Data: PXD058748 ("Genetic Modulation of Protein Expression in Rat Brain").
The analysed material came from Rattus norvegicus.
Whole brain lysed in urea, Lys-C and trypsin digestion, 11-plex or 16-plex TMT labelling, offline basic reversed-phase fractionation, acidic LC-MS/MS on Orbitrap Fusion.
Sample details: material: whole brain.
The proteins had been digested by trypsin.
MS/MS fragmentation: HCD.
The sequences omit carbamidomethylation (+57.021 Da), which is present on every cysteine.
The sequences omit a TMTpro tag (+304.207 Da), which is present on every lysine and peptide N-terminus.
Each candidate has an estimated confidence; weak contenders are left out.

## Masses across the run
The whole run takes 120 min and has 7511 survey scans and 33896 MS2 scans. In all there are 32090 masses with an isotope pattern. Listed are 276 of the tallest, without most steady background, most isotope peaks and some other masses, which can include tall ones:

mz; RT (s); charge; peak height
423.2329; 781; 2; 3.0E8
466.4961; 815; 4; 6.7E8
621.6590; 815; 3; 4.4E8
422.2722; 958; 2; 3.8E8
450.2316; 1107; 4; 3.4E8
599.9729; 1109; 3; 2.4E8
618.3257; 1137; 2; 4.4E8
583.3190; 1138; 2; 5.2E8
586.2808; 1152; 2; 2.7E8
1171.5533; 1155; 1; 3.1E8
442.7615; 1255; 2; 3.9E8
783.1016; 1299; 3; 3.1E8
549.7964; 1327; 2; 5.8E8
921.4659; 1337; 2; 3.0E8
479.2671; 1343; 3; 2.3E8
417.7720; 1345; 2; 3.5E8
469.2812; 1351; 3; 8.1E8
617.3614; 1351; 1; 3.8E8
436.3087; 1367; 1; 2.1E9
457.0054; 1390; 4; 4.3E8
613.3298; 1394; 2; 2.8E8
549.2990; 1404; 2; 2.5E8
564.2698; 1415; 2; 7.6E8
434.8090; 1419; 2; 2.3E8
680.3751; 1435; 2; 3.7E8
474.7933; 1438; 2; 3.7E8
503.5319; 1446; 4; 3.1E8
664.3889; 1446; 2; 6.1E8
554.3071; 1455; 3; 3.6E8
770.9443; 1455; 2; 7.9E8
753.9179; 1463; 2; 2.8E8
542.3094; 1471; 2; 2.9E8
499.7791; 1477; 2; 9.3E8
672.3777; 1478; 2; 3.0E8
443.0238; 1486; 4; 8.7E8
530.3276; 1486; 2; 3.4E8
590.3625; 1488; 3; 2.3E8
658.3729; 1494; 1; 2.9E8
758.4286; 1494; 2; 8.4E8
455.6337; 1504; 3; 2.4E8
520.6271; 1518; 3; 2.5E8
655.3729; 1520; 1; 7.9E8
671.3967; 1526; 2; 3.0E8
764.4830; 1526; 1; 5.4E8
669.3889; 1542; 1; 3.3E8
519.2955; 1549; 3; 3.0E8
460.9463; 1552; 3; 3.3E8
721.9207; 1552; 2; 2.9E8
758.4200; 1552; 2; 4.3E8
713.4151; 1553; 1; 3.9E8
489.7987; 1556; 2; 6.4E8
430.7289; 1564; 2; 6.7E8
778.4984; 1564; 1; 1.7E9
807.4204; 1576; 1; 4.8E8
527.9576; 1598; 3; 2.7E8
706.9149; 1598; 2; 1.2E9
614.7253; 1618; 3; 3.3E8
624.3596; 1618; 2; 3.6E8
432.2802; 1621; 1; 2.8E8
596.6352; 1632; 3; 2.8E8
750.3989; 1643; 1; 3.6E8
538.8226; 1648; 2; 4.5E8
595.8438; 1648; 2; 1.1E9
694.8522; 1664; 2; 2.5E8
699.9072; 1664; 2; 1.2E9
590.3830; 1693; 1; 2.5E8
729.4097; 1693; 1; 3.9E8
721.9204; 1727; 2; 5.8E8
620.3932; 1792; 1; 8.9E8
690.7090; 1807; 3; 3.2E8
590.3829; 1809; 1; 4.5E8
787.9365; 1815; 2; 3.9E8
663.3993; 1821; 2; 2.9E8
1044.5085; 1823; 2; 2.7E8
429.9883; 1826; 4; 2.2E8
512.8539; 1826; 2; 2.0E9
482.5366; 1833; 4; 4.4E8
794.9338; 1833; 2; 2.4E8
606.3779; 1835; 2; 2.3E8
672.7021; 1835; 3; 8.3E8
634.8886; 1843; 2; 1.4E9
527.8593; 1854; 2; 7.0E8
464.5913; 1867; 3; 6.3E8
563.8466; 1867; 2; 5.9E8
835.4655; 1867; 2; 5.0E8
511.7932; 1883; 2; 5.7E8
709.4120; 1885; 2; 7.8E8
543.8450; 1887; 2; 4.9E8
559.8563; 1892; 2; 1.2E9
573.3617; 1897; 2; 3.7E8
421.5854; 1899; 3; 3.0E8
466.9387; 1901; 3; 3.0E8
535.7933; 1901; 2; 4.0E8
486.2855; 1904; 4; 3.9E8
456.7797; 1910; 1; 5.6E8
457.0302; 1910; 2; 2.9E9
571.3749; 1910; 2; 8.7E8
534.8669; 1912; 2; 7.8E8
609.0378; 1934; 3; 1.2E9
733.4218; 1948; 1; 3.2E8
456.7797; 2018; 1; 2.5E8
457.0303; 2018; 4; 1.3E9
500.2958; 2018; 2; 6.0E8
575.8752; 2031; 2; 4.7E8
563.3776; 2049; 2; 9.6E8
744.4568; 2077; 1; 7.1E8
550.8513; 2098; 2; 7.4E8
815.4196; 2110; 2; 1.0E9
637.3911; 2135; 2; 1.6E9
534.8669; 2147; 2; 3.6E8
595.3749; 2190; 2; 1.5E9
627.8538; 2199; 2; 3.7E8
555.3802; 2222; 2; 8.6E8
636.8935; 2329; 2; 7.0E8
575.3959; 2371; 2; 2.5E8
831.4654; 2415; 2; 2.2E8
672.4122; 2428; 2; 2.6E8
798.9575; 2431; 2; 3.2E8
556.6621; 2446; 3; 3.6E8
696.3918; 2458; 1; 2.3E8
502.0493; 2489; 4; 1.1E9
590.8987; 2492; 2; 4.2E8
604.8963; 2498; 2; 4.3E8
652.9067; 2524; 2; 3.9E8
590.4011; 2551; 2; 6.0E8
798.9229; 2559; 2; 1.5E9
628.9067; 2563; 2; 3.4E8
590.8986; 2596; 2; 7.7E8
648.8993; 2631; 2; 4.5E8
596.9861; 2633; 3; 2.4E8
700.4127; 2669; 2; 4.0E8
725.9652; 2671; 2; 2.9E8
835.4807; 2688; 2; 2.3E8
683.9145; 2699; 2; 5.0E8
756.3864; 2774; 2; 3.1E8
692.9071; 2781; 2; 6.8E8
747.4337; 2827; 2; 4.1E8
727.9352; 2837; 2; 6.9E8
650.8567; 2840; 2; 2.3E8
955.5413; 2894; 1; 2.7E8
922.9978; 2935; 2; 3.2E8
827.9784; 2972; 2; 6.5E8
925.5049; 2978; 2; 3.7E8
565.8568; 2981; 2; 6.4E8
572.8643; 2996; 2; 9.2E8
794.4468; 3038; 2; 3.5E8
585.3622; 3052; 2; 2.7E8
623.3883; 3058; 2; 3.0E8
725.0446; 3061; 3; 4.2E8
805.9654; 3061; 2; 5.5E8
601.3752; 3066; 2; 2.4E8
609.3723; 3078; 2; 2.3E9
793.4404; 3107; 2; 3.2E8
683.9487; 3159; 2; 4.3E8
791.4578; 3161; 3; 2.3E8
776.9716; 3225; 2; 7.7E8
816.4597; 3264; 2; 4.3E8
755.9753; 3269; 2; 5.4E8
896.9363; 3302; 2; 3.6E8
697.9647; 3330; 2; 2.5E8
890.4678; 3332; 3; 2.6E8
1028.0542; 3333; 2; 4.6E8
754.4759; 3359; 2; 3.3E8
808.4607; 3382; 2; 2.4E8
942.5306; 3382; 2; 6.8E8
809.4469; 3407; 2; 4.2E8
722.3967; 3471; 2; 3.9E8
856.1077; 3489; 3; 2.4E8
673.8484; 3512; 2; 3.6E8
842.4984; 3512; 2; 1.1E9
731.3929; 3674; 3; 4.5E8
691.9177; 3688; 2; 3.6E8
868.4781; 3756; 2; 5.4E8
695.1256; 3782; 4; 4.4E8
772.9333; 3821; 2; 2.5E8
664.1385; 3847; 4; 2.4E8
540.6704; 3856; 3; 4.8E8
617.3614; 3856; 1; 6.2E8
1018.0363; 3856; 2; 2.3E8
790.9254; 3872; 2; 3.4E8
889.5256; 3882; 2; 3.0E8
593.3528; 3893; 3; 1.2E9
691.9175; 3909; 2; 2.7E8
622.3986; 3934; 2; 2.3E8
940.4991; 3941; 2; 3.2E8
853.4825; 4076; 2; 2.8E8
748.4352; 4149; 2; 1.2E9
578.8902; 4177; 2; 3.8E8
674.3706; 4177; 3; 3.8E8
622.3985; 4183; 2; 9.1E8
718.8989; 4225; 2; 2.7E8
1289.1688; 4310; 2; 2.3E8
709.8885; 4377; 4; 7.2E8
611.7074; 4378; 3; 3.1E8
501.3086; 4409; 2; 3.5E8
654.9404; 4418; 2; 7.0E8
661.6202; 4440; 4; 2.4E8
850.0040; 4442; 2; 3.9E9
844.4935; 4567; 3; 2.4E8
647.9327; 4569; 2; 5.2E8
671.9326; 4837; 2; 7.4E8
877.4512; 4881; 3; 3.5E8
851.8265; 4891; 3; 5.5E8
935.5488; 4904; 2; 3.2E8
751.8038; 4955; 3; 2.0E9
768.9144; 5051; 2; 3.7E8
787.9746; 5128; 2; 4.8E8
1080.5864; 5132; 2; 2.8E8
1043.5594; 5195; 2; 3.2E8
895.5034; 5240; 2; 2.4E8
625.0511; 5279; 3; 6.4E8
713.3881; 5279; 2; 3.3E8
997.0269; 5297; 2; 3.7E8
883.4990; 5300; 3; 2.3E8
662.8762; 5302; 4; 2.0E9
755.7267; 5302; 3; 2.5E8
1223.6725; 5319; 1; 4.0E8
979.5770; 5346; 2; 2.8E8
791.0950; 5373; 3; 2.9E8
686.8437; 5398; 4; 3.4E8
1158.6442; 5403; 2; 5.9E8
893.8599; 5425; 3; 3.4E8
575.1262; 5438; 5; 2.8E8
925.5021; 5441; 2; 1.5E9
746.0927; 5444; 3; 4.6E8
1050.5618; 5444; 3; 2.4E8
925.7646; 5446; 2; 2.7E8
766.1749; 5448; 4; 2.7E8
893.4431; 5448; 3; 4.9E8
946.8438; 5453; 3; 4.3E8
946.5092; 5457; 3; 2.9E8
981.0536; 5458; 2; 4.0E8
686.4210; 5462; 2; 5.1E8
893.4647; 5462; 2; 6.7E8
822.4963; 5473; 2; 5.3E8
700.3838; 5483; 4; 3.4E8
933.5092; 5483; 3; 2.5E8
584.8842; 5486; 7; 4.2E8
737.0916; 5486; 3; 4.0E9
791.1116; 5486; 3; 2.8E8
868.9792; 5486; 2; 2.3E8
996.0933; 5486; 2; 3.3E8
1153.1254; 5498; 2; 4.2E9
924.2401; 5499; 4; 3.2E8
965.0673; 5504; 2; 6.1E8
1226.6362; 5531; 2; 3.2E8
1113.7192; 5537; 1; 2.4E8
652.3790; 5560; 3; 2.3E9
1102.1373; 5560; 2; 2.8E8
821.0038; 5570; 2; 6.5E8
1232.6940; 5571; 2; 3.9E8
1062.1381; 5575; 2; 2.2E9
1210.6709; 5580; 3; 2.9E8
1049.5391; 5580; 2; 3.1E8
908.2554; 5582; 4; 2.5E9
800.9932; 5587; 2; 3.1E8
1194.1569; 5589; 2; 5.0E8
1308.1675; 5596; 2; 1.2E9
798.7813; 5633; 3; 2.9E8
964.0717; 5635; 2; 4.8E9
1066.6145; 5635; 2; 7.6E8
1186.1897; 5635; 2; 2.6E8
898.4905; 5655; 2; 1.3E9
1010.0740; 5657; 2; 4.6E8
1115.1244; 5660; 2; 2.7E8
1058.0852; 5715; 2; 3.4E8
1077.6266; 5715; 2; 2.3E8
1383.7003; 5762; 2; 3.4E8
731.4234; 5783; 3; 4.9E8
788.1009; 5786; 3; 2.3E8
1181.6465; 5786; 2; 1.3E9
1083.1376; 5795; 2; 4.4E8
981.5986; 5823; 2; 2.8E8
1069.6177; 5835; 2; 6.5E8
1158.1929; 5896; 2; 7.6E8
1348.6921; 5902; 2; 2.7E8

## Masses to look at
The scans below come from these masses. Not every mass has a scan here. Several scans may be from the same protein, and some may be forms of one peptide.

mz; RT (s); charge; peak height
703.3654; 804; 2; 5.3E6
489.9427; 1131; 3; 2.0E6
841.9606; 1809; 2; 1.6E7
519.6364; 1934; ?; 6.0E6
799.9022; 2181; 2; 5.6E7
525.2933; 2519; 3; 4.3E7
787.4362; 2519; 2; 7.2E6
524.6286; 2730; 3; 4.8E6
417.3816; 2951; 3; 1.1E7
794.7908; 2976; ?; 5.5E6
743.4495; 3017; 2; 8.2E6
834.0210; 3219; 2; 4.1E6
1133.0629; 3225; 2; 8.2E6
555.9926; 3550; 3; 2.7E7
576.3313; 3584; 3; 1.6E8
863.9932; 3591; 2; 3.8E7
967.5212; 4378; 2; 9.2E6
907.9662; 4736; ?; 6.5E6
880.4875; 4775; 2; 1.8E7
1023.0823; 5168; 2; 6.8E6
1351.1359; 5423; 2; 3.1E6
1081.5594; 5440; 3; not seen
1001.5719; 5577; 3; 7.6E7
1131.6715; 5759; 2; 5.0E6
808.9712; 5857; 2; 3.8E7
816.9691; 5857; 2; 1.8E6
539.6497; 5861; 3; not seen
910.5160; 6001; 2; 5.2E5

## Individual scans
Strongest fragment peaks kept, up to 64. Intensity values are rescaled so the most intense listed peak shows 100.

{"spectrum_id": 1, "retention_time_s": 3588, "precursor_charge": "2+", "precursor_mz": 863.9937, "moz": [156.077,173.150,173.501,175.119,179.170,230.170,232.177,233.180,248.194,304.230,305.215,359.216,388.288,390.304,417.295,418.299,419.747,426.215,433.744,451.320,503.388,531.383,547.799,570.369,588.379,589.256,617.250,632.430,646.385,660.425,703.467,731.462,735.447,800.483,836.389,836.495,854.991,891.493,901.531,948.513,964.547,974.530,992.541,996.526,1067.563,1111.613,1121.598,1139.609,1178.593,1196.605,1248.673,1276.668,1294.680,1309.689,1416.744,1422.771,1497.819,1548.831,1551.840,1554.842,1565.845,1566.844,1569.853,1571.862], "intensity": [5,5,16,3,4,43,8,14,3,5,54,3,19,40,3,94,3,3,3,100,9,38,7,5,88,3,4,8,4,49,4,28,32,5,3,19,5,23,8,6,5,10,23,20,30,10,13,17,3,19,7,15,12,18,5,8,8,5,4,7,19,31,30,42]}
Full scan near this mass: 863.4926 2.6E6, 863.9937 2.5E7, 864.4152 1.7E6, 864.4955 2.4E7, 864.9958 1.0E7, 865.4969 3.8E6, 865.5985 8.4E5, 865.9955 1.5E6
Interpretation: LLEACTFHK
Confidence: secure, 99%
Protein: Serotransferrin (Tf, P12346)
What each peak is:
305.215,tag ion
390.304,a1
418.299,b1
451.320,y1
503.388,a2
531.383,b2
570.369,y2-H2O
588.379,y2
632.430,a3
660.425,b3
703.467,a4
731.462,b4
735.447,y3
836.495,y4
854.991,prec-H2O^2
891.493,b5
964.547,a6
974.530,b6-H2O
992.541,b6
996.526,y5
1067.563,y6
1111.613,a7
1121.598,b7-H2O
1139.609,b7
1178.593,y7-H2O
1196.605,y7
1248.673,a8
1276.668,b8
1309.689,y8

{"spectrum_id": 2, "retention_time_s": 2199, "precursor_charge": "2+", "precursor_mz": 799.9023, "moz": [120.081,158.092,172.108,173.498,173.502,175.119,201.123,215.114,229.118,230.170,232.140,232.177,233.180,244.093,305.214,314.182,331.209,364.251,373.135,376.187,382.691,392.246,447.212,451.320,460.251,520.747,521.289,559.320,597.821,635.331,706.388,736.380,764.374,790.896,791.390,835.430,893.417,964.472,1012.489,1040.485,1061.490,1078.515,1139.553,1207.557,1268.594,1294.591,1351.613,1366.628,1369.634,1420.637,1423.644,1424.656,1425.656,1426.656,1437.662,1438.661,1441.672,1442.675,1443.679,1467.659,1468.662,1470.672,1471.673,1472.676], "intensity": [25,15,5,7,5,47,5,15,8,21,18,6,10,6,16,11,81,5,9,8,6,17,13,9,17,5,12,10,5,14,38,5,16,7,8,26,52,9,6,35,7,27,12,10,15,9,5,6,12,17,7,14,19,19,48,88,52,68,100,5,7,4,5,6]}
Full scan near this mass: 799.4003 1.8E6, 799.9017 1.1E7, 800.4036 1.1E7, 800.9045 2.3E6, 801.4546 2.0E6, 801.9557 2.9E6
Interpretation: SENEEFVEVGR
Confidence: secure, 99%
Protein: cAMP-dependent protein kinase type I-alpha regulatory subunit (Prkar1a, P09456)
What each peak is:
120.081,F immonium
158.092,y1-NH3
175.119,y1
201.123,internal VE-CO
215.114,y2-NH3
229.118,internal VE
232.140,y2
244.093,internal EN
305.214,tag ion
314.182,y3-NH3
331.209,y3
364.251,a1
373.135,internal ENE
376.187,internal EFV
392.246,b1
460.251,y4
521.289,b2
559.320,y5
635.331,b3
706.388,y6
736.380,a4
764.374,b4
790.896,prec-H2O^2
791.390,prec-NH3^2
835.430,y7
893.417,b5
964.472,y8
1012.489,a6
1040.485,b6
1061.490,y9-NH3
1078.515,y9
1139.553,b7
1207.557,y10
1268.594,b8

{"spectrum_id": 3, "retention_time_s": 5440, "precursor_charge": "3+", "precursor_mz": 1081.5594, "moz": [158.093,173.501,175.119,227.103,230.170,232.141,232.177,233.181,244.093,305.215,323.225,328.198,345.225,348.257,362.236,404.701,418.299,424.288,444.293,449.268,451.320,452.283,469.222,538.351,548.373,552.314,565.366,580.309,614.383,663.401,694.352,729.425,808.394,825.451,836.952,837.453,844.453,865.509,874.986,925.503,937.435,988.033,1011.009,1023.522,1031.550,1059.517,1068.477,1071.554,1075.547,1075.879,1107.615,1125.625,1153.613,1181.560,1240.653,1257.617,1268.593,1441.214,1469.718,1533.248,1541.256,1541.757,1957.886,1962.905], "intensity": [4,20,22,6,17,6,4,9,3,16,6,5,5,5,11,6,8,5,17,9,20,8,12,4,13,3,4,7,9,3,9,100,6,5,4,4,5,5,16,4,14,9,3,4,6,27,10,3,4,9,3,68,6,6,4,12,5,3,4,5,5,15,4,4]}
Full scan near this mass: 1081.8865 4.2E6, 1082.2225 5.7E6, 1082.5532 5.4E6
Interpretation: GSMNNEMLSPEVGPVRDPLADGVEVLGR
Confidence: probable, 90%
Protein: Membrane-associated phosphatidylinositol transfer protein 1 (Pitpnm1, Q5U2N3)
What each peak is:
158.093,y1-NH3
175.119,y1
227.103,internal PE
232.141,y2
244.093,internal NE
305.215,tag ion
328.198,y3-NH3
345.225,y3
362.236,b1
444.293,y4
449.268,b2
552.314,a3
580.309,b3
694.352,b4
729.425,y7
808.394,b5
825.451,y16^2
844.453,y8
874.986,y17^2
937.435,b6
988.033,y19^2
1031.550,y20^2
1059.517,b17^2
1068.477,b7
1075.547,prec-H2O^3
1075.879,prec-NH3^3
1107.615,y11-H2O
1125.625,y11
1153.613,y22^2
1181.560,b8
1240.653,y12
1257.617,b21^2
1268.593,b9
1441.214,y27^2

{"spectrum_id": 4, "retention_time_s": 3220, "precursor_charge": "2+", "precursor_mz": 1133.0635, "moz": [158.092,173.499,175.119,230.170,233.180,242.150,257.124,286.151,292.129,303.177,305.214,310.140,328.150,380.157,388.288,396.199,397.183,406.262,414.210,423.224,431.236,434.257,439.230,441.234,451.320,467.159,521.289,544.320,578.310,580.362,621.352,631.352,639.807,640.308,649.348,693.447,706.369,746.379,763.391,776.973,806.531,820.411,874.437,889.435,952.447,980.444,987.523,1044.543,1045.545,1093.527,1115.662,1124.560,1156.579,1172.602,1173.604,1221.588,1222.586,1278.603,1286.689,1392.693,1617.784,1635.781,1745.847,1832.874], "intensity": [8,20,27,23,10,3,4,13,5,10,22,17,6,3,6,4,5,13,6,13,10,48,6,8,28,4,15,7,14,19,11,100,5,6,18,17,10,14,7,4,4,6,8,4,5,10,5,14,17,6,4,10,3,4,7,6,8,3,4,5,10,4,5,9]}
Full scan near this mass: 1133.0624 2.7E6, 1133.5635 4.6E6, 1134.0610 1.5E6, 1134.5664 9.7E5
Interpretation: ESGAGGGCLQGLQDSLQQR
Confidence: secure, 99%
Protein: Excitatory amino acid transporter 4 (Slc1a6, O35921)
What each peak is:
158.092,y1-NH3
175.119,y1
242.150,internal LQ
257.124,internal QQ
286.151,y2-NH3
303.177,y2
305.214,tag ion
406.262,a1
414.210,y3-NH3
431.236,y3
434.257,b1
521.289,b2
544.320,y4
578.310,b3
621.352,a4
631.352,y5
649.348,b4
706.369,b5
746.379,y6
763.391,b6
820.411,b7
874.437,y7
952.447,a8
980.444,b8
987.523,y8
1044.543,y9
1045.545,y9 isotope
1093.527,b9
1124.560,prec-NH3^2
1172.602,y10
1221.588,b10
1222.586,b10 isotope
1278.603,b11

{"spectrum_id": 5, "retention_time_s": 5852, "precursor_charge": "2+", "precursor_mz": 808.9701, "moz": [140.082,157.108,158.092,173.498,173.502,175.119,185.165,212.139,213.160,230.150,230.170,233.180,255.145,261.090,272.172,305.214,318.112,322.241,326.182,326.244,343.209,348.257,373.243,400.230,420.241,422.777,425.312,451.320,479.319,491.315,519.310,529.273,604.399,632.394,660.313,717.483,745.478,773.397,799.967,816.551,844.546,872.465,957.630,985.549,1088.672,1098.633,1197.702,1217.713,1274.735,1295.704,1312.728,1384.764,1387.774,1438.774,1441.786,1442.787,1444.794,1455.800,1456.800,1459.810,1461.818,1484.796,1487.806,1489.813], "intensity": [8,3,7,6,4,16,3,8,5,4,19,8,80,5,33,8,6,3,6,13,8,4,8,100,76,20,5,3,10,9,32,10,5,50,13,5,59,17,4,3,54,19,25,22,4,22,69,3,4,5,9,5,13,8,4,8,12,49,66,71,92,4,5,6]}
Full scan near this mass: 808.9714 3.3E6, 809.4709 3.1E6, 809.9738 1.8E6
Interpretation: DVLLVLMEGAPR
Confidence: secure, 99%
Protein: Probable proton-coupled zinc antiporter SLC30A3 (Slc30a3, Q6QIX3)
What each peak is:
157.108,y1-H2O
158.092,y1-NH3
175.119,y1
185.165,internal VL-CO
213.160,internal VL
255.145,y2-NH3
261.090,internal ME
272.172,y2
305.214,tag ion
318.112,internal MEG
326.182,y3-NH3
326.244,internal VLL
343.209,y3
400.230,y4
420.241,b1
425.312,internal VLLV
491.315,a2
519.310,b2
529.273,y5
604.399,a3
632.394,b3
660.313,y6
717.483,a4
745.478,b4
773.397,y7
799.967,prec-H2O^2
816.551,a5
844.546,b5
872.465,y8
957.630,b6
985.549,y9
1088.672,b7
1098.633,y10
1197.702,y11
1217.713,b8
1274.735,b9

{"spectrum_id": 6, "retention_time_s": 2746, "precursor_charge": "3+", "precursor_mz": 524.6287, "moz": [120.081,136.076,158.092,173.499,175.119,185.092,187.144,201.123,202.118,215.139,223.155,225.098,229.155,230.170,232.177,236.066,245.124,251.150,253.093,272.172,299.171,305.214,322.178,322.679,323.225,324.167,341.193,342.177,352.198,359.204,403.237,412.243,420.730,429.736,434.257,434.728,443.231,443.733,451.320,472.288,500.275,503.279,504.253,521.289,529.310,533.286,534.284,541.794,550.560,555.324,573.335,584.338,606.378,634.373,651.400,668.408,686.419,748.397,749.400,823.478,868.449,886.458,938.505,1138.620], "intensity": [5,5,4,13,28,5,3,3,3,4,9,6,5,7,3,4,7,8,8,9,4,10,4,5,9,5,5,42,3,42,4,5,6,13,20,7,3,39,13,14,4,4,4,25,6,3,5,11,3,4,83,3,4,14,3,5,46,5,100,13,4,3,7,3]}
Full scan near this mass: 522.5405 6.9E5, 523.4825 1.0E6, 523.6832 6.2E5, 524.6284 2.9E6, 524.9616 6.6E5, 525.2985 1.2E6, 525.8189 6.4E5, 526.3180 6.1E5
Interpretation: ESIDHLTIPSR
Confidence: secure, 99%
Protein: Isoleucine--tRNA ligase, cytoplasmic (Iars1, F1LS86)
What each peak is:
158.092,y1-NH3
175.119,y1
185.092,internal PS
187.144,internal LT-CO
201.123,internal SI
215.139,internal LT
223.155,internal HL-CO
225.098,internal DH-CO
245.124,y2-NH3
251.150,internal HL
253.093,internal DH
305.214,tag ion
341.193,y3-H2O
342.177,y3-NH3
352.198,internal HLT
359.204,y3
403.237,y7-H2O^2
412.243,y7^2
434.257,b1
434.728,b5-H2O^2
443.733,b5^2
472.288,y4
500.275,b6^2
503.279,b2-H2O
521.289,b2
541.794,b7-H2O^2
555.324,y5-H2O
573.335,y5
606.378,a3
634.373,b3
668.408,y6-H2O
686.419,y6
749.400,b4
823.478,y7
868.449,b5-H2O
886.458,b5
938.505,y8
1138.620,y10

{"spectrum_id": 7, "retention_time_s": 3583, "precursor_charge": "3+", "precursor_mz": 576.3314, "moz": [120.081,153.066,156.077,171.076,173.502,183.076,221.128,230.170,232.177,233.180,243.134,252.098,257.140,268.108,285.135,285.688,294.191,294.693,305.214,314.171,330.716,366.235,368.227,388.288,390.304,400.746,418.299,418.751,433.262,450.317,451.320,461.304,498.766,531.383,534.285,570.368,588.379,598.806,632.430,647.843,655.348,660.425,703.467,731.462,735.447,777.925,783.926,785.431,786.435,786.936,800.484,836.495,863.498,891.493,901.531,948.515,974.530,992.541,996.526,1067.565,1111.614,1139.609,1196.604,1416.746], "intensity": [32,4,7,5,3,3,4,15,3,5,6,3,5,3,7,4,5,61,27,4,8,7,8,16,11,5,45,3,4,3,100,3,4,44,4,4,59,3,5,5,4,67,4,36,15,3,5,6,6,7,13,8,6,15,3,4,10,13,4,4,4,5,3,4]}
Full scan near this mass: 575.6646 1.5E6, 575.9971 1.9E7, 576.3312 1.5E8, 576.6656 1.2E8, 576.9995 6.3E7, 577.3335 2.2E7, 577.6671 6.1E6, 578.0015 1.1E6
The same neutral mass as scan 1, at another charge and at about the same time. Recurring here: scan 1's b7, y1, y2, y3, y4, y5, y6 and y7.
Interpretation: LLEACTFHK
Confidence: secure, 99%
Protein: Serotransferrin (Tf, P12346)
What each peak is:
120.081,F immonium
243.134,internal LE
257.140,internal FH-CO
285.135,internal FH
294.693,y2^2
305.214,tag ion
314.171,internal LEA
368.227,y3^2
390.304,a1
418.299,b1
418.751,y4^2
451.320,y1
498.766,y5^2
531.383,b2
534.285,y6^2
570.368,y2-H2O
588.379,y2
598.806,y7^2
632.430,a3
655.348,y8^2
660.425,b3
703.467,a4
731.462,b4
735.447,y3
836.495,y4
863.498,a5
891.493,b5
974.530,b6-H2O
992.541,b6
996.526,y5
1067.565,y6
1111.614,a7
1139.609,b7
1196.604,y7

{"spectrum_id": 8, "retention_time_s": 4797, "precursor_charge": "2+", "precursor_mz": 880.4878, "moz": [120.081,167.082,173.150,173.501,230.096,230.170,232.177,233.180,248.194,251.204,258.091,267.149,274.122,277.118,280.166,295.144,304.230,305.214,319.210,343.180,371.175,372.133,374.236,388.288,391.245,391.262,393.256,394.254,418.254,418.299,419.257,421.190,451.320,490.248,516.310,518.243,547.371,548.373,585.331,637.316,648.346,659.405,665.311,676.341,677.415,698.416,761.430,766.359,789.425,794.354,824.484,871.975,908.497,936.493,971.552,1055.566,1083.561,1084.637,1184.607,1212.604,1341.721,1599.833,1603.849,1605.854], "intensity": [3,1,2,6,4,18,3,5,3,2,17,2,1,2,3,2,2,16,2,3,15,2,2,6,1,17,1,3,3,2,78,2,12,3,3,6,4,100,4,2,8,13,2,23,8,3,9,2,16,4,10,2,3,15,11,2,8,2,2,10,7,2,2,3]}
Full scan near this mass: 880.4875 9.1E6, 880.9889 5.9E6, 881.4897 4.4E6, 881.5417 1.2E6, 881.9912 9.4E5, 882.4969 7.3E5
Interpretation: NPCIFFEPK
Confidence: secure, 99%
Protein: 2-oxoisovalerate dehydrogenase subunit beta, mitochondrial (Bckdhb, P35738)
What each peak is:
120.081,F immonium
230.096,internal PC-CO
258.091,internal PC
267.149,internal FF-CO
274.122,internal CI
277.118,internal FE
295.144,internal FF
305.214,tag ion
371.175,internal PCI
391.262,a1
419.257,b1
421.190,internal CIF
451.320,y1
516.310,b2
518.243,internal PCIF
548.373,y2
648.346,a3
659.405,y3-H2O
665.311,internal PCIFF
676.341,b3
677.415,y3
761.430,a4
789.425,b4
794.354,internal PCIFFE
824.484,y4
871.975,prec-NH3^2
908.497,a5
936.493,b5
971.552,y5
1055.566,a6
1083.561,b6
1084.637,y6
1184.607,a7
1212.604,b7
1341.721,y8

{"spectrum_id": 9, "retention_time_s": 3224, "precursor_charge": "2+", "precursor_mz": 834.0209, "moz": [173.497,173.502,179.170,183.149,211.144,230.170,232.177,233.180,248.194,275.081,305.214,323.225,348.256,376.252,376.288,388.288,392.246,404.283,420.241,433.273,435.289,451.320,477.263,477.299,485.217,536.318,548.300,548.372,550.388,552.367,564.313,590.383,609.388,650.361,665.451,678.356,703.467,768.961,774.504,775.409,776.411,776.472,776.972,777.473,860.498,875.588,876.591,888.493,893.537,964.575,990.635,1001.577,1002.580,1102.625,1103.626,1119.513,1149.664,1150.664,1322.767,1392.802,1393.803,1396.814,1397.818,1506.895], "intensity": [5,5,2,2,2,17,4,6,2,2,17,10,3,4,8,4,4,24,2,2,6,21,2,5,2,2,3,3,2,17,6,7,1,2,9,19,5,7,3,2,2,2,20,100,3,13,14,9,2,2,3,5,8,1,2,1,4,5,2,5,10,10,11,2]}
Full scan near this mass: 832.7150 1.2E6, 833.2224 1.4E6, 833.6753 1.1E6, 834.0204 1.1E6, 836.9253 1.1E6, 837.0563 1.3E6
Interpretation: ATIIAGTANVK
Confidence: probable, 90%
Protein: Golgin subfamily A member 5 (Golga5, Q3ZU82)
What each peak is:
305.214,tag ion
348.256,a1
376.252,b1
451.320,y1
477.299,b2
550.388,y2
590.383,b3
703.467,b4
774.504,b5
893.537,y6
964.575,y7

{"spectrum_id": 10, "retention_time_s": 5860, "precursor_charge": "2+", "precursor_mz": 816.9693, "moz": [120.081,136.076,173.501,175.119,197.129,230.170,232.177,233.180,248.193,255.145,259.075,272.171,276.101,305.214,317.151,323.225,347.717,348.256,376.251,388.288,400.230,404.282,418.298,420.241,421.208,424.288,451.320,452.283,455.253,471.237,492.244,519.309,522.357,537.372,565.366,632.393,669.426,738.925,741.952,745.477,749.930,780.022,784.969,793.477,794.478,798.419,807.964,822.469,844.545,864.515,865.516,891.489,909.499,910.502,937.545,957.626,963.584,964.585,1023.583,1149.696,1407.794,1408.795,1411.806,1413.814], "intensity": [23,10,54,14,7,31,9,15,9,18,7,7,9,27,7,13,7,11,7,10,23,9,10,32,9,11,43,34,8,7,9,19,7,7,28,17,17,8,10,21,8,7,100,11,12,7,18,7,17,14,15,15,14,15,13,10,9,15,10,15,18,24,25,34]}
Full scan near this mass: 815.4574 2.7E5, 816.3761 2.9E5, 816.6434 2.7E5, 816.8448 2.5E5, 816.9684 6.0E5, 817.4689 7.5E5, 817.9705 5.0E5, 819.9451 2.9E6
Compared with scan 5, this peptide measures about 16.00 Da heavier. Shared peaks include scan 5's b2, b3, b4, b5, b6, y1, y2 and y4.
Interpretation: DVLLVLM[+15.9949]EGAPR
Confidence: secure, 99%
Protein: Probable proton-coupled zinc antiporter SLC30A3 (Slc30a3, Q6QIX3)
What each peak is:
175.119,y1
255.145,y2-NH3
272.171,y2
305.214,tag ion
400.230,y4
420.241,b1
519.309,b2
632.393,b3
745.477,b4
784.969,prec-CH4SO^2
807.964,prec-H2O^2
844.545,b5
937.545,y9-CH4SO
957.626,b6
1149.696,y11-CH4SO

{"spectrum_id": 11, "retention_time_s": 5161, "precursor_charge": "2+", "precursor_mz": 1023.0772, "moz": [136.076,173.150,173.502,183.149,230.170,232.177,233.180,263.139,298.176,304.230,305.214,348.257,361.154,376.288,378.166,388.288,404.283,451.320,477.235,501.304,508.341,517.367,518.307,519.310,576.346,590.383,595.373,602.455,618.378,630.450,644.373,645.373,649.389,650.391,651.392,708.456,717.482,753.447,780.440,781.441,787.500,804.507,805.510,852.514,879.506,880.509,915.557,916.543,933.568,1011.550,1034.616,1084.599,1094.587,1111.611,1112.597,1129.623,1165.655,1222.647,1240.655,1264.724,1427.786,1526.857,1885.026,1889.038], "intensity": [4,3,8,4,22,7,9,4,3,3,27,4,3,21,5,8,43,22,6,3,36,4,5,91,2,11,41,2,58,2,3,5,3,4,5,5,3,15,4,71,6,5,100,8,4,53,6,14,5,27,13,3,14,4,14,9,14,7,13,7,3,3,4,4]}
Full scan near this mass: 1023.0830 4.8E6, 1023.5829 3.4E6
Interpretation: VDVYVMTQPLSGK
Confidence: probable, 90%
Protein: Membrane-associated phosphatidylinositol transfer protein 1 (Pitpnm1, Q5U2N3)
What each peak is:
136.076,Y immonium
263.139,internal VY
298.176,internal PLS
305.214,tag ion
361.154,internal MTQ
376.288,a1
378.166,internal DVY
404.283,b1
451.320,y1
477.235,internal DVYV
501.304,b2-H2O
508.341,y2
519.310,b2
590.383,a3
595.373,y3
618.378,b3
708.456,y4
753.447,a4
781.441,b4
787.500,y5-H2O
805.510,y5
852.514,a5
880.509,b5
915.557,y6-H2O
916.543,y6-NH3
933.568,y6
1011.550,b6
1034.616,y7
1084.599,a7
1094.587,b7-H2O
1112.597,b7
1165.655,y8
1222.647,b8-H2O
1240.655,b8
1264.724,y9
1427.786,y10
1526.857,y11

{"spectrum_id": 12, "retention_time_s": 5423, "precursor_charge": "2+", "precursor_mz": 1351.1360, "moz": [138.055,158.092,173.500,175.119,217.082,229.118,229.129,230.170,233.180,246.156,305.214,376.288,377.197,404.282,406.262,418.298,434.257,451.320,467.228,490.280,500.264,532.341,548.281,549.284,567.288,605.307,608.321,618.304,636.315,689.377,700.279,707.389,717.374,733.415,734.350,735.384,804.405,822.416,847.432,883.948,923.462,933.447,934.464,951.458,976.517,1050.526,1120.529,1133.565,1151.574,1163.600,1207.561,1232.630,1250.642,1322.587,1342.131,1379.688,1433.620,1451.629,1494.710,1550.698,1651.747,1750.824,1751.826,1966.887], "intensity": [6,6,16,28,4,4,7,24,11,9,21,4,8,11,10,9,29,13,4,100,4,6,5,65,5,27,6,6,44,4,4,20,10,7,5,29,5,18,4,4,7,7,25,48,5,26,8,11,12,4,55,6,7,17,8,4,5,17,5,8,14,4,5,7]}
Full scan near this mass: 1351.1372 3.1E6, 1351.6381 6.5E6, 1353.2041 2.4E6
Interpretation: EDSVSEVTVEDSGESLEDLMAR
Confidence: secure, 99%
Protein: Ubiquitin-like modifier-activating enzyme 5 (Uba5, Q5M7A4)
What each peak is:
158.092,y1-NH3
175.119,y1
217.082,internal SE
229.118,internal EV
229.129,y2-NH3
246.156,y2
305.214,tag ion
377.197,y3
406.262,a1
434.257,b1
490.280,y4
549.284,b2
605.307,y5
608.321,a3
618.304,b3-H2O
636.315,b3
707.389,a4
717.374,b4-H2O
734.350,y6
735.384,b4
804.405,b5-H2O
822.416,b5
847.432,y7
923.462,a6
933.447,b6-H2O
934.464,y8
951.458,b6
1050.526,b7
1120.529,y10
1133.565,b8-H2O
1151.574,b8
1207.561,y11
1232.630,b9-H2O
1250.642,b9
1322.587,y12
1342.131,prec-H2O^2
1379.688,b10
1433.620,y13-H2O
1451.629,y13
1494.710,b11
1550.698,y14
1651.747,y15
1750.824,y16
1751.826,y16 isotope
1966.887,y18

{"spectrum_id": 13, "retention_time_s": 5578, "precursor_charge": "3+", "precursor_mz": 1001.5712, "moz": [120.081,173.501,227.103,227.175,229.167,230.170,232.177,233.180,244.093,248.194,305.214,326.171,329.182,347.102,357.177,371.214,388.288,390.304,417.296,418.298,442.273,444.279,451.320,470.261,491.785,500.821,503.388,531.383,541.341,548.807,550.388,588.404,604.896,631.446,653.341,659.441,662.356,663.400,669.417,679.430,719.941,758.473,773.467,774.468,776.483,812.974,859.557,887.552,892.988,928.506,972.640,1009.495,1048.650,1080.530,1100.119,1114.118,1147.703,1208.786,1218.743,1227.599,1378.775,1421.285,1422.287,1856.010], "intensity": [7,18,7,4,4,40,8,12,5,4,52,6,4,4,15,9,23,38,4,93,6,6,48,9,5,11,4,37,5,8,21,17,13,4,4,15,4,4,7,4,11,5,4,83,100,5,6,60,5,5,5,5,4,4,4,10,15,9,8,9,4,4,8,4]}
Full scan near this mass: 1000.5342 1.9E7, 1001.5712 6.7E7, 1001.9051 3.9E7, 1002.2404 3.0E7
Interpretation: ILGADLIFACGETEKPEVK
Confidence: secure, 99%
Protein: Microtubule-actin cross-linking factor 1 (Macf1, D3ZHV2)
What each peak is:
120.081,F immonium
227.103,internal PE
227.175,internal LI
244.093,internal GAD
305.214,tag ion
326.171,internal PEV
347.102,internal CGE
357.177,internal LGAD
390.304,a1
418.298,b1
451.320,y1
503.388,a2
531.383,b2
550.388,y2
588.404,b3
604.896,y5^2
631.446,a4
659.441,b4
663.400,internal TEK
669.417,y6^2
679.430,y3
719.941,y7^2
758.473,y4-H2O
774.468,b5
776.483,y4
812.974,y9^2
859.557,a6
887.552,b6
892.988,y10^2
928.506,y11^2
1114.118,b15^2
1147.703,b8
1208.786,y5
1218.743,b9
1378.775,b10
1856.010,y11

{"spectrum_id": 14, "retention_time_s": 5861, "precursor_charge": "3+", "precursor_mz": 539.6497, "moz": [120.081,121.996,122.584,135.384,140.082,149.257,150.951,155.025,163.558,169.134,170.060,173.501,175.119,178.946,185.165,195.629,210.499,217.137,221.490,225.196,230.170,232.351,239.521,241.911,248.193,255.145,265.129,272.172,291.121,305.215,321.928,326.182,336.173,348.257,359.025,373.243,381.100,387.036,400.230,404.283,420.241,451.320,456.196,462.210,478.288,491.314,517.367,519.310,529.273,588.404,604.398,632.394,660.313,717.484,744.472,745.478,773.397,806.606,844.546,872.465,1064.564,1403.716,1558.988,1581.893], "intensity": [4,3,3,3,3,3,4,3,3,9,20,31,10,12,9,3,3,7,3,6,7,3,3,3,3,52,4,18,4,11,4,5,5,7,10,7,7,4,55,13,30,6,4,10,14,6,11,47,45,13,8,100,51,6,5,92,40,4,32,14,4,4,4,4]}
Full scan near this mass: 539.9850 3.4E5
Same neutral mass as scan 5, at another charge and at about the same time. Shared peaks include that scan's b5, y1, y2, y4, y5, y6, y7 and y8.
Interpretation: DVLLVLMEGAPR
Confidence: secure, 99%
Protein: Probable proton-coupled zinc antiporter SLC30A3 (Slc30a3, Q6QIX3)
What each peak is:
175.119,y1
255.145,y2-NH3
272.172,y2
305.215,tag ion
326.182,y3-NH3
400.230,y4
420.241,b1
491.314,a2
519.310,b2
529.273,y5
604.398,a3
632.394,b3
660.313,y6
717.484,a4
745.478,b4
773.397,y7
844.546,b5
872.465,y8

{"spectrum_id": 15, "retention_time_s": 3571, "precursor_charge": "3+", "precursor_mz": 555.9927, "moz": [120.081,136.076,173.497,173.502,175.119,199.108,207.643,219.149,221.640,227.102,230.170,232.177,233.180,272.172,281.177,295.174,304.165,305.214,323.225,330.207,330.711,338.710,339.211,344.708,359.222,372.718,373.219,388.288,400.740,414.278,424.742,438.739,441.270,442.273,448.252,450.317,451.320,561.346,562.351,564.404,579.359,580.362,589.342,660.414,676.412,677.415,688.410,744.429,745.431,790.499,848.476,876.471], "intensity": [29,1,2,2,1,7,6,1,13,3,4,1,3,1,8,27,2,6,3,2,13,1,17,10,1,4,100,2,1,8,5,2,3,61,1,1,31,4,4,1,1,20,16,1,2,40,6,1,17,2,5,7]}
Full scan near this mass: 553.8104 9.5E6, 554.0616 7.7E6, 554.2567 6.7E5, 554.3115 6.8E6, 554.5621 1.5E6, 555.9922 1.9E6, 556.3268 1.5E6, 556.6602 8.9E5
Interpretation: HFVGMLPEK
Confidence: secure, 99%
Protein: Destrin (Dstn, Q7M0E3)
What each peak is:
120.081,F immonium
199.108,internal PE-CO
221.640,b1^2
227.102,internal PE
295.174,b2^2
304.165,internal FVG
305.214,tag ion
330.207,y3-H2O^2
339.211,y3^2
344.708,b3^2
373.219,b4^2
414.278,a1
438.739,b5^2
442.273,b1
451.320,y1
561.346,a2
562.351,y2-H2O
580.362,y2
589.342,b2
660.414,a3
677.415,y3
688.410,b3
745.431,b4
790.499,y4
848.476,a5
876.471,b5

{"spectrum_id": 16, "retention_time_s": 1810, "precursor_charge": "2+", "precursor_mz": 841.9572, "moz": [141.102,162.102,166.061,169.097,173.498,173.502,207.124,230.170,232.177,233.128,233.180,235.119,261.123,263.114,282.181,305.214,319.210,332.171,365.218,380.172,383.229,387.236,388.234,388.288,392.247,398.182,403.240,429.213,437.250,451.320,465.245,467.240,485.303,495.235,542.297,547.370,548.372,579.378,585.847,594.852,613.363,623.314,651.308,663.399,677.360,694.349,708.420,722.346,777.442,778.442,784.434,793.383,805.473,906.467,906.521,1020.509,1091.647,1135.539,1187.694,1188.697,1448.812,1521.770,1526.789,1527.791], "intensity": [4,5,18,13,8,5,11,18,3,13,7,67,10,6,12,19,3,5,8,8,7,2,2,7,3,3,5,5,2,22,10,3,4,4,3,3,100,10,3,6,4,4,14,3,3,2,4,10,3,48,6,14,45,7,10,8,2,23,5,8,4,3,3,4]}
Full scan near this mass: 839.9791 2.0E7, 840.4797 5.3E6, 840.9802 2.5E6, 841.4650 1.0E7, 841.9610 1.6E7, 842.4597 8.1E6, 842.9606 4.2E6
Interpretation: CGEAALNDPK
Confidence: secure, 99%
Protein: Cullin-1 (Cul1, A0A8I5Y0H0)
What each peak is:
305.214,tag ion
437.250,a1
451.320,y1
465.245,b1
548.372,y2
623.314,a3
651.308,b3
663.399,y3
694.349,a4
722.346,b4
777.442,y4
793.383,b5
906.467,b6
1020.509,b7
1135.539,b8

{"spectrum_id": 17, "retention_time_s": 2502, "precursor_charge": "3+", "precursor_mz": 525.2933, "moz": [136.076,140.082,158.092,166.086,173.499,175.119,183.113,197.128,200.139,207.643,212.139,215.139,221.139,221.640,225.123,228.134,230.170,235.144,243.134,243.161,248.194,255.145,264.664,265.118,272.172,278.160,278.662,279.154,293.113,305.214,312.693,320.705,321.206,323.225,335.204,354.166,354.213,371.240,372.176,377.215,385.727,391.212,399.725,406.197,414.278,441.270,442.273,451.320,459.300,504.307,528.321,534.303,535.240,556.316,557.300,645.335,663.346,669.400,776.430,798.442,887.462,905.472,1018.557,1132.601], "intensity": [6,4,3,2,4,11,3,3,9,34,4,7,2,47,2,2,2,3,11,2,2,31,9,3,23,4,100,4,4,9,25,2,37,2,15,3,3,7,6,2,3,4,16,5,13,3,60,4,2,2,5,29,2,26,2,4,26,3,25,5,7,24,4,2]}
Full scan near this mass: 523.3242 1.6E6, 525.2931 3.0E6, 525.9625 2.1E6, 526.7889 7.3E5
Interpretation: HNIEIEYVPR
Confidence: secure, 99%
Protein: Leucine rich repeat neuronal 6A, isoform CRA_a (Lingo1, A6J4R0)
What each peak is:
136.076,Y immonium
158.092,y1-NH3
175.119,y1
197.128,internal VP
200.139,internal NI-CO
215.139,internal IE-CO
221.640,b1^2
225.123,internal IE-H2O
228.134,internal NI
243.134,internal IE
255.145,y2-NH3
265.118,internal EY-CO
272.172,y2
278.662,b2^2
293.113,internal EY
305.214,tag ion
335.204,b3^2
354.166,internal EIE-H2O
354.213,y3-NH3
371.240,y3
372.176,internal EIE
391.212,b4-NH3^2
399.725,b4^2
406.197,internal IEY
414.278,a1
442.273,b1
528.321,a2
534.303,y4
535.240,internal EIEY
556.316,b2
645.335,y5-H2O
663.346,y5
669.400,b3
776.430,y6
798.442,b4
887.462,y7-H2O
905.472,y7
1018.557,y8
1132.601,y9

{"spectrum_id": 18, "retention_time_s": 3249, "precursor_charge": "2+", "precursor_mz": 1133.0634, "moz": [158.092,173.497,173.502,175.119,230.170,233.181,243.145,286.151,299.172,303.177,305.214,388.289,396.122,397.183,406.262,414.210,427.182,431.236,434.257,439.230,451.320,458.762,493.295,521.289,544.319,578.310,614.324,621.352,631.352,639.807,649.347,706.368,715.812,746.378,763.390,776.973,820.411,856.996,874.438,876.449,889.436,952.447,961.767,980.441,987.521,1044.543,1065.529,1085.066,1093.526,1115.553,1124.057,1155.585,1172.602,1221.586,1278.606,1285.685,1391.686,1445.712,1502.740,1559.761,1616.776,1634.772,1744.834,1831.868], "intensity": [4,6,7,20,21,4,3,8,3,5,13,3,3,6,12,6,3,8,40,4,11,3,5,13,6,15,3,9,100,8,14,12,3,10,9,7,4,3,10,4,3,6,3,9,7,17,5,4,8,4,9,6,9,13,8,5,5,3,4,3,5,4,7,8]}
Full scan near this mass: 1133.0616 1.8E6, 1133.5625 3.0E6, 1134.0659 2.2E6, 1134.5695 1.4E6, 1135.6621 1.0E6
The same precursor as scan 4 and at about the same time. The peaks in common include scan 4's y3, y4, y5, y6, y7, y8, y9 and y10.
Interpretation: ESGAGGGCLQGLQDSLQQR
Confidence: secure, 99%
Protein: Excitatory amino acid transporter 4 (Slc1a6, O35921)
What each peak is:
158.092,y1-NH3
175.119,y1
286.151,y2-NH3
299.172,internal LQG
303.177,y2
305.214,tag ion
406.262,a1
414.210,y3-NH3
431.236,y3
434.257,b1
493.295,a2
521.289,b2
544.319,y4
578.310,b3
614.324,y5-NH3
621.352,a4
631.352,y5
649.347,b4
706.368,b5
746.378,y6
763.390,b6
820.411,b7
874.438,y7
952.447,a8
980.441,b8
987.521,y8
1044.543,y9
1065.529,a9
1093.526,b9
1124.057,prec-H2O^2
1155.585,y10-NH3
1172.602,y10
1221.586,b10
1278.606,b11
1285.685,y11
1391.686,b12
1445.712,y12
1502.740,y13
1559.761,y14
1616.776,y15
1634.772,b14
1744.834,y17
1831.868,y18

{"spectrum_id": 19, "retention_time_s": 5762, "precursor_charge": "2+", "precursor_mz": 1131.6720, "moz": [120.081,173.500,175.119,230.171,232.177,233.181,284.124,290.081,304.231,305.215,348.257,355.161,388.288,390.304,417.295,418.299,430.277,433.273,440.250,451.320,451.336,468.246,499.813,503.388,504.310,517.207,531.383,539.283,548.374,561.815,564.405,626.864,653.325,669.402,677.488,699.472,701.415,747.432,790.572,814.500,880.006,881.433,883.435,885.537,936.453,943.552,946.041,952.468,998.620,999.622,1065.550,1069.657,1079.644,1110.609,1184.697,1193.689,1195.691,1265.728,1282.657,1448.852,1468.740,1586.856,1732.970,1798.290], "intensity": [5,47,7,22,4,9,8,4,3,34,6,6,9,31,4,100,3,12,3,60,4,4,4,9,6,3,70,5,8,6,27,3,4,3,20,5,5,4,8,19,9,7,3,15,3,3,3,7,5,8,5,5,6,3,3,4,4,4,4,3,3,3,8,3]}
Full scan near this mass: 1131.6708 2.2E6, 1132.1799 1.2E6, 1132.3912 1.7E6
Interpretation: LLPADALANCELLLK
Confidence: secure, 99%
Protein: TBC1 domain family member 4 (Tbc1d4, D3ZGN0)
What each peak is:
284.124,internal PAD
290.081,internal CE
305.215,tag ion
355.161,internal PADA
390.304,a1
418.299,b1
451.320,y1
468.246,internal PADAL
503.388,a2
517.207,internal NCEL
531.383,b2
539.283,internal PADALA
564.405,y2
677.488,y3
699.472,b4
790.572,y4
814.500,b5
885.537,b6
998.620,b7
1069.657,b8
1079.644,y6
1193.689,y7
1448.852,y10

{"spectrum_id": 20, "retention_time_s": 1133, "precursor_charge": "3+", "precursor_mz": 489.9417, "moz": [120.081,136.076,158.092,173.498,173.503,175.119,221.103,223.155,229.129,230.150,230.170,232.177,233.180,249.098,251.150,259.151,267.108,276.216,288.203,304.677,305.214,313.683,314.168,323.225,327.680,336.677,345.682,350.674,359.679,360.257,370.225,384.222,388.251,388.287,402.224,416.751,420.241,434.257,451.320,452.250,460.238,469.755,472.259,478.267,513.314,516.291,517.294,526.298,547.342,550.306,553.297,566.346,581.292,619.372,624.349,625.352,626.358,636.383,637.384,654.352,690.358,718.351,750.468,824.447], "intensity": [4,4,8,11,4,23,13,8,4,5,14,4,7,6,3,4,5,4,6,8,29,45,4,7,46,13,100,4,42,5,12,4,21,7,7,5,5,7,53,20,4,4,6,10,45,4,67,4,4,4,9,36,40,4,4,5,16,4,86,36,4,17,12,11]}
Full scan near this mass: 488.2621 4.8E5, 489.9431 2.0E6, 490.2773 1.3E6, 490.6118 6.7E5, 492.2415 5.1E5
Interpretation: M[+15.9949]EHIADK
Confidence: secure, 99%
Protein: ATP-sensitive inward rectifier potassium channel 10 (Kcnj10, P49655)
What each peak is:
305.214,tag ion
350.674,b3-H2O^2
359.679,b3^2
451.320,y1
452.250,b1
517.294,b2-CH4SO
553.297,a2
566.346,y2
581.292,b2
619.372,y3-H2O
637.384,y3
654.352,b3-CH4SO
690.358,a3
718.351,b3
750.468,y4

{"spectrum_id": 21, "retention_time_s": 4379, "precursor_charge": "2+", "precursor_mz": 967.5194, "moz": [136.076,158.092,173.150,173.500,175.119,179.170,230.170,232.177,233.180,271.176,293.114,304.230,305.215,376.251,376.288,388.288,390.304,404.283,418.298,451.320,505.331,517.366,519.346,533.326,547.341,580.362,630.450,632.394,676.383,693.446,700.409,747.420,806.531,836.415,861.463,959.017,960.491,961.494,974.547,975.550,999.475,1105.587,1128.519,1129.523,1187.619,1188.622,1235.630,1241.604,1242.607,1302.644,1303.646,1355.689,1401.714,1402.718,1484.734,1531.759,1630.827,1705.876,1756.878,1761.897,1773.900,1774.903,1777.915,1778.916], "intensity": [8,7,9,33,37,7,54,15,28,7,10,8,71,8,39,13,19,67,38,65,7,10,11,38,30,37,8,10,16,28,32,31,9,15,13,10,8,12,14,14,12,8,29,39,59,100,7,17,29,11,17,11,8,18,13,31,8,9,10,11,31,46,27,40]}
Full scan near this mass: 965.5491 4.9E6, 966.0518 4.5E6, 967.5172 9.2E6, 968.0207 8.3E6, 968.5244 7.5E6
Interpretation: VEVDGGIMEGGGQILR
Confidence: secure, 99%
Protein: RNA 3'-terminal phosphate cyclase (Rtca, A0A8I6AF49)
What each peak is:
158.092,y1-NH3
175.119,y1
271.176,y2-NH3
305.215,tag ion
376.288,a1
404.283,b1
505.331,a2
533.326,b2
632.394,b3
700.409,y7
747.420,b4
861.463,b6
960.491,y9
974.547,b7
975.550,b7 isotope
1105.587,b8
1187.619,y12
1302.644,y13
1303.646,y13 isotope
1401.714,y14

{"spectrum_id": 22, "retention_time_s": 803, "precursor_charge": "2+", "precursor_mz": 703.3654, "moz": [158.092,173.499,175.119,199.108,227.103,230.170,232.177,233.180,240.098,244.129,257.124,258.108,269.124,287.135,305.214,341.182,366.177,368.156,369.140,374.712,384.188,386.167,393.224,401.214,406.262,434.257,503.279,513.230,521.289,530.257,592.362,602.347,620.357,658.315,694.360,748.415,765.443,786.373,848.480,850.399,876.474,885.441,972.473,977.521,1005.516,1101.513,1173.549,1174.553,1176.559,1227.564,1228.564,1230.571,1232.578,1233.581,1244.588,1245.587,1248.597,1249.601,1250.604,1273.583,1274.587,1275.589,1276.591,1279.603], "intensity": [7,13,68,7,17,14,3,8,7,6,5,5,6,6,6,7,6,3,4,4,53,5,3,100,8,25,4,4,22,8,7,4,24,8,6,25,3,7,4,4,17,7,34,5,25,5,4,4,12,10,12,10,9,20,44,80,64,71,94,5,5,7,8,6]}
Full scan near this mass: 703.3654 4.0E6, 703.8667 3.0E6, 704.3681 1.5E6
Interpretation: ESVQQEPER
Confidence: secure, 99%
Protein: Ubiquitin-conjugating enzyme E2E 2 (Ube2e2, A0ABK0LL26)
What each peak is:
158.092,y1-NH3
175.119,y1
199.108,internal EP-CO
227.103,internal EP
240.098,internal QE-H2O
257.124,internal QQ
258.108,internal QE
287.135,y2-NH3
305.214,tag ion
368.156,internal QQE-H2O
384.188,y3-NH3
386.167,internal QQE
401.214,y3
406.262,a1
434.257,b1
503.279,b2-H2O
513.230,y4-NH3
521.289,b2
530.257,y4
592.362,a3
602.347,b3-H2O
620.357,b3
658.315,y5
694.360,prec-H2O^2
748.415,b4
786.373,y6
848.480,a5
876.474,b5
885.441,y7
972.473,y8
977.521,a6
1005.516,b6

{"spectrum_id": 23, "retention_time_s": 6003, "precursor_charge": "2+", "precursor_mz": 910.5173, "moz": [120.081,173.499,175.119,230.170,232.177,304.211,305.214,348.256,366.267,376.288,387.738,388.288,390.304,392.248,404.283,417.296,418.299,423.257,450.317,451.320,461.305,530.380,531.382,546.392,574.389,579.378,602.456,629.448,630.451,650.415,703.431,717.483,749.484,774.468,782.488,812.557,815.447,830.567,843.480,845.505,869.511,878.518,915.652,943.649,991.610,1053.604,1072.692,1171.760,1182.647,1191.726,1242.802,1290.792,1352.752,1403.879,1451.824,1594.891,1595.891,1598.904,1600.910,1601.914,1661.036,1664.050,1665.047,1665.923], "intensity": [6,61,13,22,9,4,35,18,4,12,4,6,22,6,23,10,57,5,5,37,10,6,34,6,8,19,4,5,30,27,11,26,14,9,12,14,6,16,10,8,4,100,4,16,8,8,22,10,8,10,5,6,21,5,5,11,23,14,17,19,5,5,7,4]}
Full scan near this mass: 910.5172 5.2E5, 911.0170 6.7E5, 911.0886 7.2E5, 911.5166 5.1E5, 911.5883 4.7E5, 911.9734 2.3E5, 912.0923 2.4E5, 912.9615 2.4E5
Interpretation: VGIEAAEM[+15.9949]LLANLR
Confidence: probable, 90%
Protein: RNA 3'-terminal phosphate cyclase (Rtca, A0A8I6AF49)
What each peak is:
175.119,y1
305.214,tag ion
376.288,a1
404.283,b1
461.305,b2
546.392,a3
574.389,b3
703.431,b4
774.468,b5
782.488,y7-CH4SO
845.505,b6
878.518,prec-CH4SO^2
1053.604,y10-CH4SO
1182.647,y11-CH4SO
1352.752,y13-CH4SO
Another precursor seems to contribute: ILVSLIEVAQK (2+, m/z 911.09): y1 451.320, b2 531.382, y2 579.378, b3 630.451, y3 650.415, b4 717.483, y4 749.484, b5 830.567, b6 943.649, y6 991.610, b7 1072.692, b8 1171.760, y8 1191.726, b9 1242.802, y9 1290.792, y10 1403.879

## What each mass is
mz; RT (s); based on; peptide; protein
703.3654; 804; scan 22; ESVQQEPER; Ube2e2
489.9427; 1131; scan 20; M[+15.9949]EHIADK; Kcnj10
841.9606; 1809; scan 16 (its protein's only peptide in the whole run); CGEAALNDPK; Cul1 (rests on one peptide)
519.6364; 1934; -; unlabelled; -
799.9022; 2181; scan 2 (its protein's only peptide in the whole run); SENEEFVEVGR; Prkar1a (rests on one peptide)
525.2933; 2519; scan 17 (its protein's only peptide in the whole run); HNIEIEYVPR; Lingo1 (rests on one peptide)
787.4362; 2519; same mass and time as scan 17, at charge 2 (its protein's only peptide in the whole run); HNIEIEYVPR; Lingo1 (rests on one peptide)
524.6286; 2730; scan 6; ESIDHLTIPSR; Iars1
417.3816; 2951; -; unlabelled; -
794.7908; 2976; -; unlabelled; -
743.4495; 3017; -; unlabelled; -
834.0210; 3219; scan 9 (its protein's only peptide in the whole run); ATIIAGTANVK; Golga5 (rests on one peptide)
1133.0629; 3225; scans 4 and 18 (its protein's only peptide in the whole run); ESGAGGGCLQGLQDSLQQR; Slc1a6 (rests on one peptide)
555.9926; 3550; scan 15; HFVGMLPEK; Dstn
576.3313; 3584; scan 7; LLEACTFHK; Tf
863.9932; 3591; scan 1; LLEACTFHK; Tf
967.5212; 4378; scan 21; VEVDGGIMEGGGQILR; Rtca
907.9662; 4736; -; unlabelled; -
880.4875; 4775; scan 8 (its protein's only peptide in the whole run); NPCIFFEPK; Bckdhb (rests on one peptide)
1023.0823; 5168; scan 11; VDVYVMTQPLSGK; Pitpnm1
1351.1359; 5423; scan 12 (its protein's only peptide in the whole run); EDSVSEVTVEDSGESLEDLMAR; Uba5 (rests on one peptide)
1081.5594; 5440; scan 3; GSMNNEMLSPEVGPVRDPLADGVEVLGR; Pitpnm1
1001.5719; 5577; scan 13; ILGADLIFACGETEKPEVK; Macf1
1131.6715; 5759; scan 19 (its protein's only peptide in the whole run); LLPADALANCELLLK; Tbc1d4 (rests on one peptide)
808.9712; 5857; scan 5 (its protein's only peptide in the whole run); DVLLVLMEGAPR; Slc30a3 (rests on one peptide)
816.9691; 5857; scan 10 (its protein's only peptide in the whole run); DVLLVLM[+15.9949]EGAPR; Slc30a3 (rests on one peptide)
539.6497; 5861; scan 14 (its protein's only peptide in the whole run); DVLLVLMEGAPR; Slc30a3 (rests on one peptide)
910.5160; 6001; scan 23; VGIEAAEM[+15.9949]LLANLR; Rtca

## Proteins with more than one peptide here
- Scans 3 and 11: 2 peptides of Membrane-associated phosphatidylinositol transfer protein 1 (Pitpnm1, Q5U2N3). These scans cover residues 592-619 and 952-964 of its 1242 residues.
- Scans 21 and 23: 2 peptides of RNA 3'-terminal phosphate cyclase (Rtca, A0A8I6AF49). These scans cover residues 6-21 and 273-286 of its 366 residues.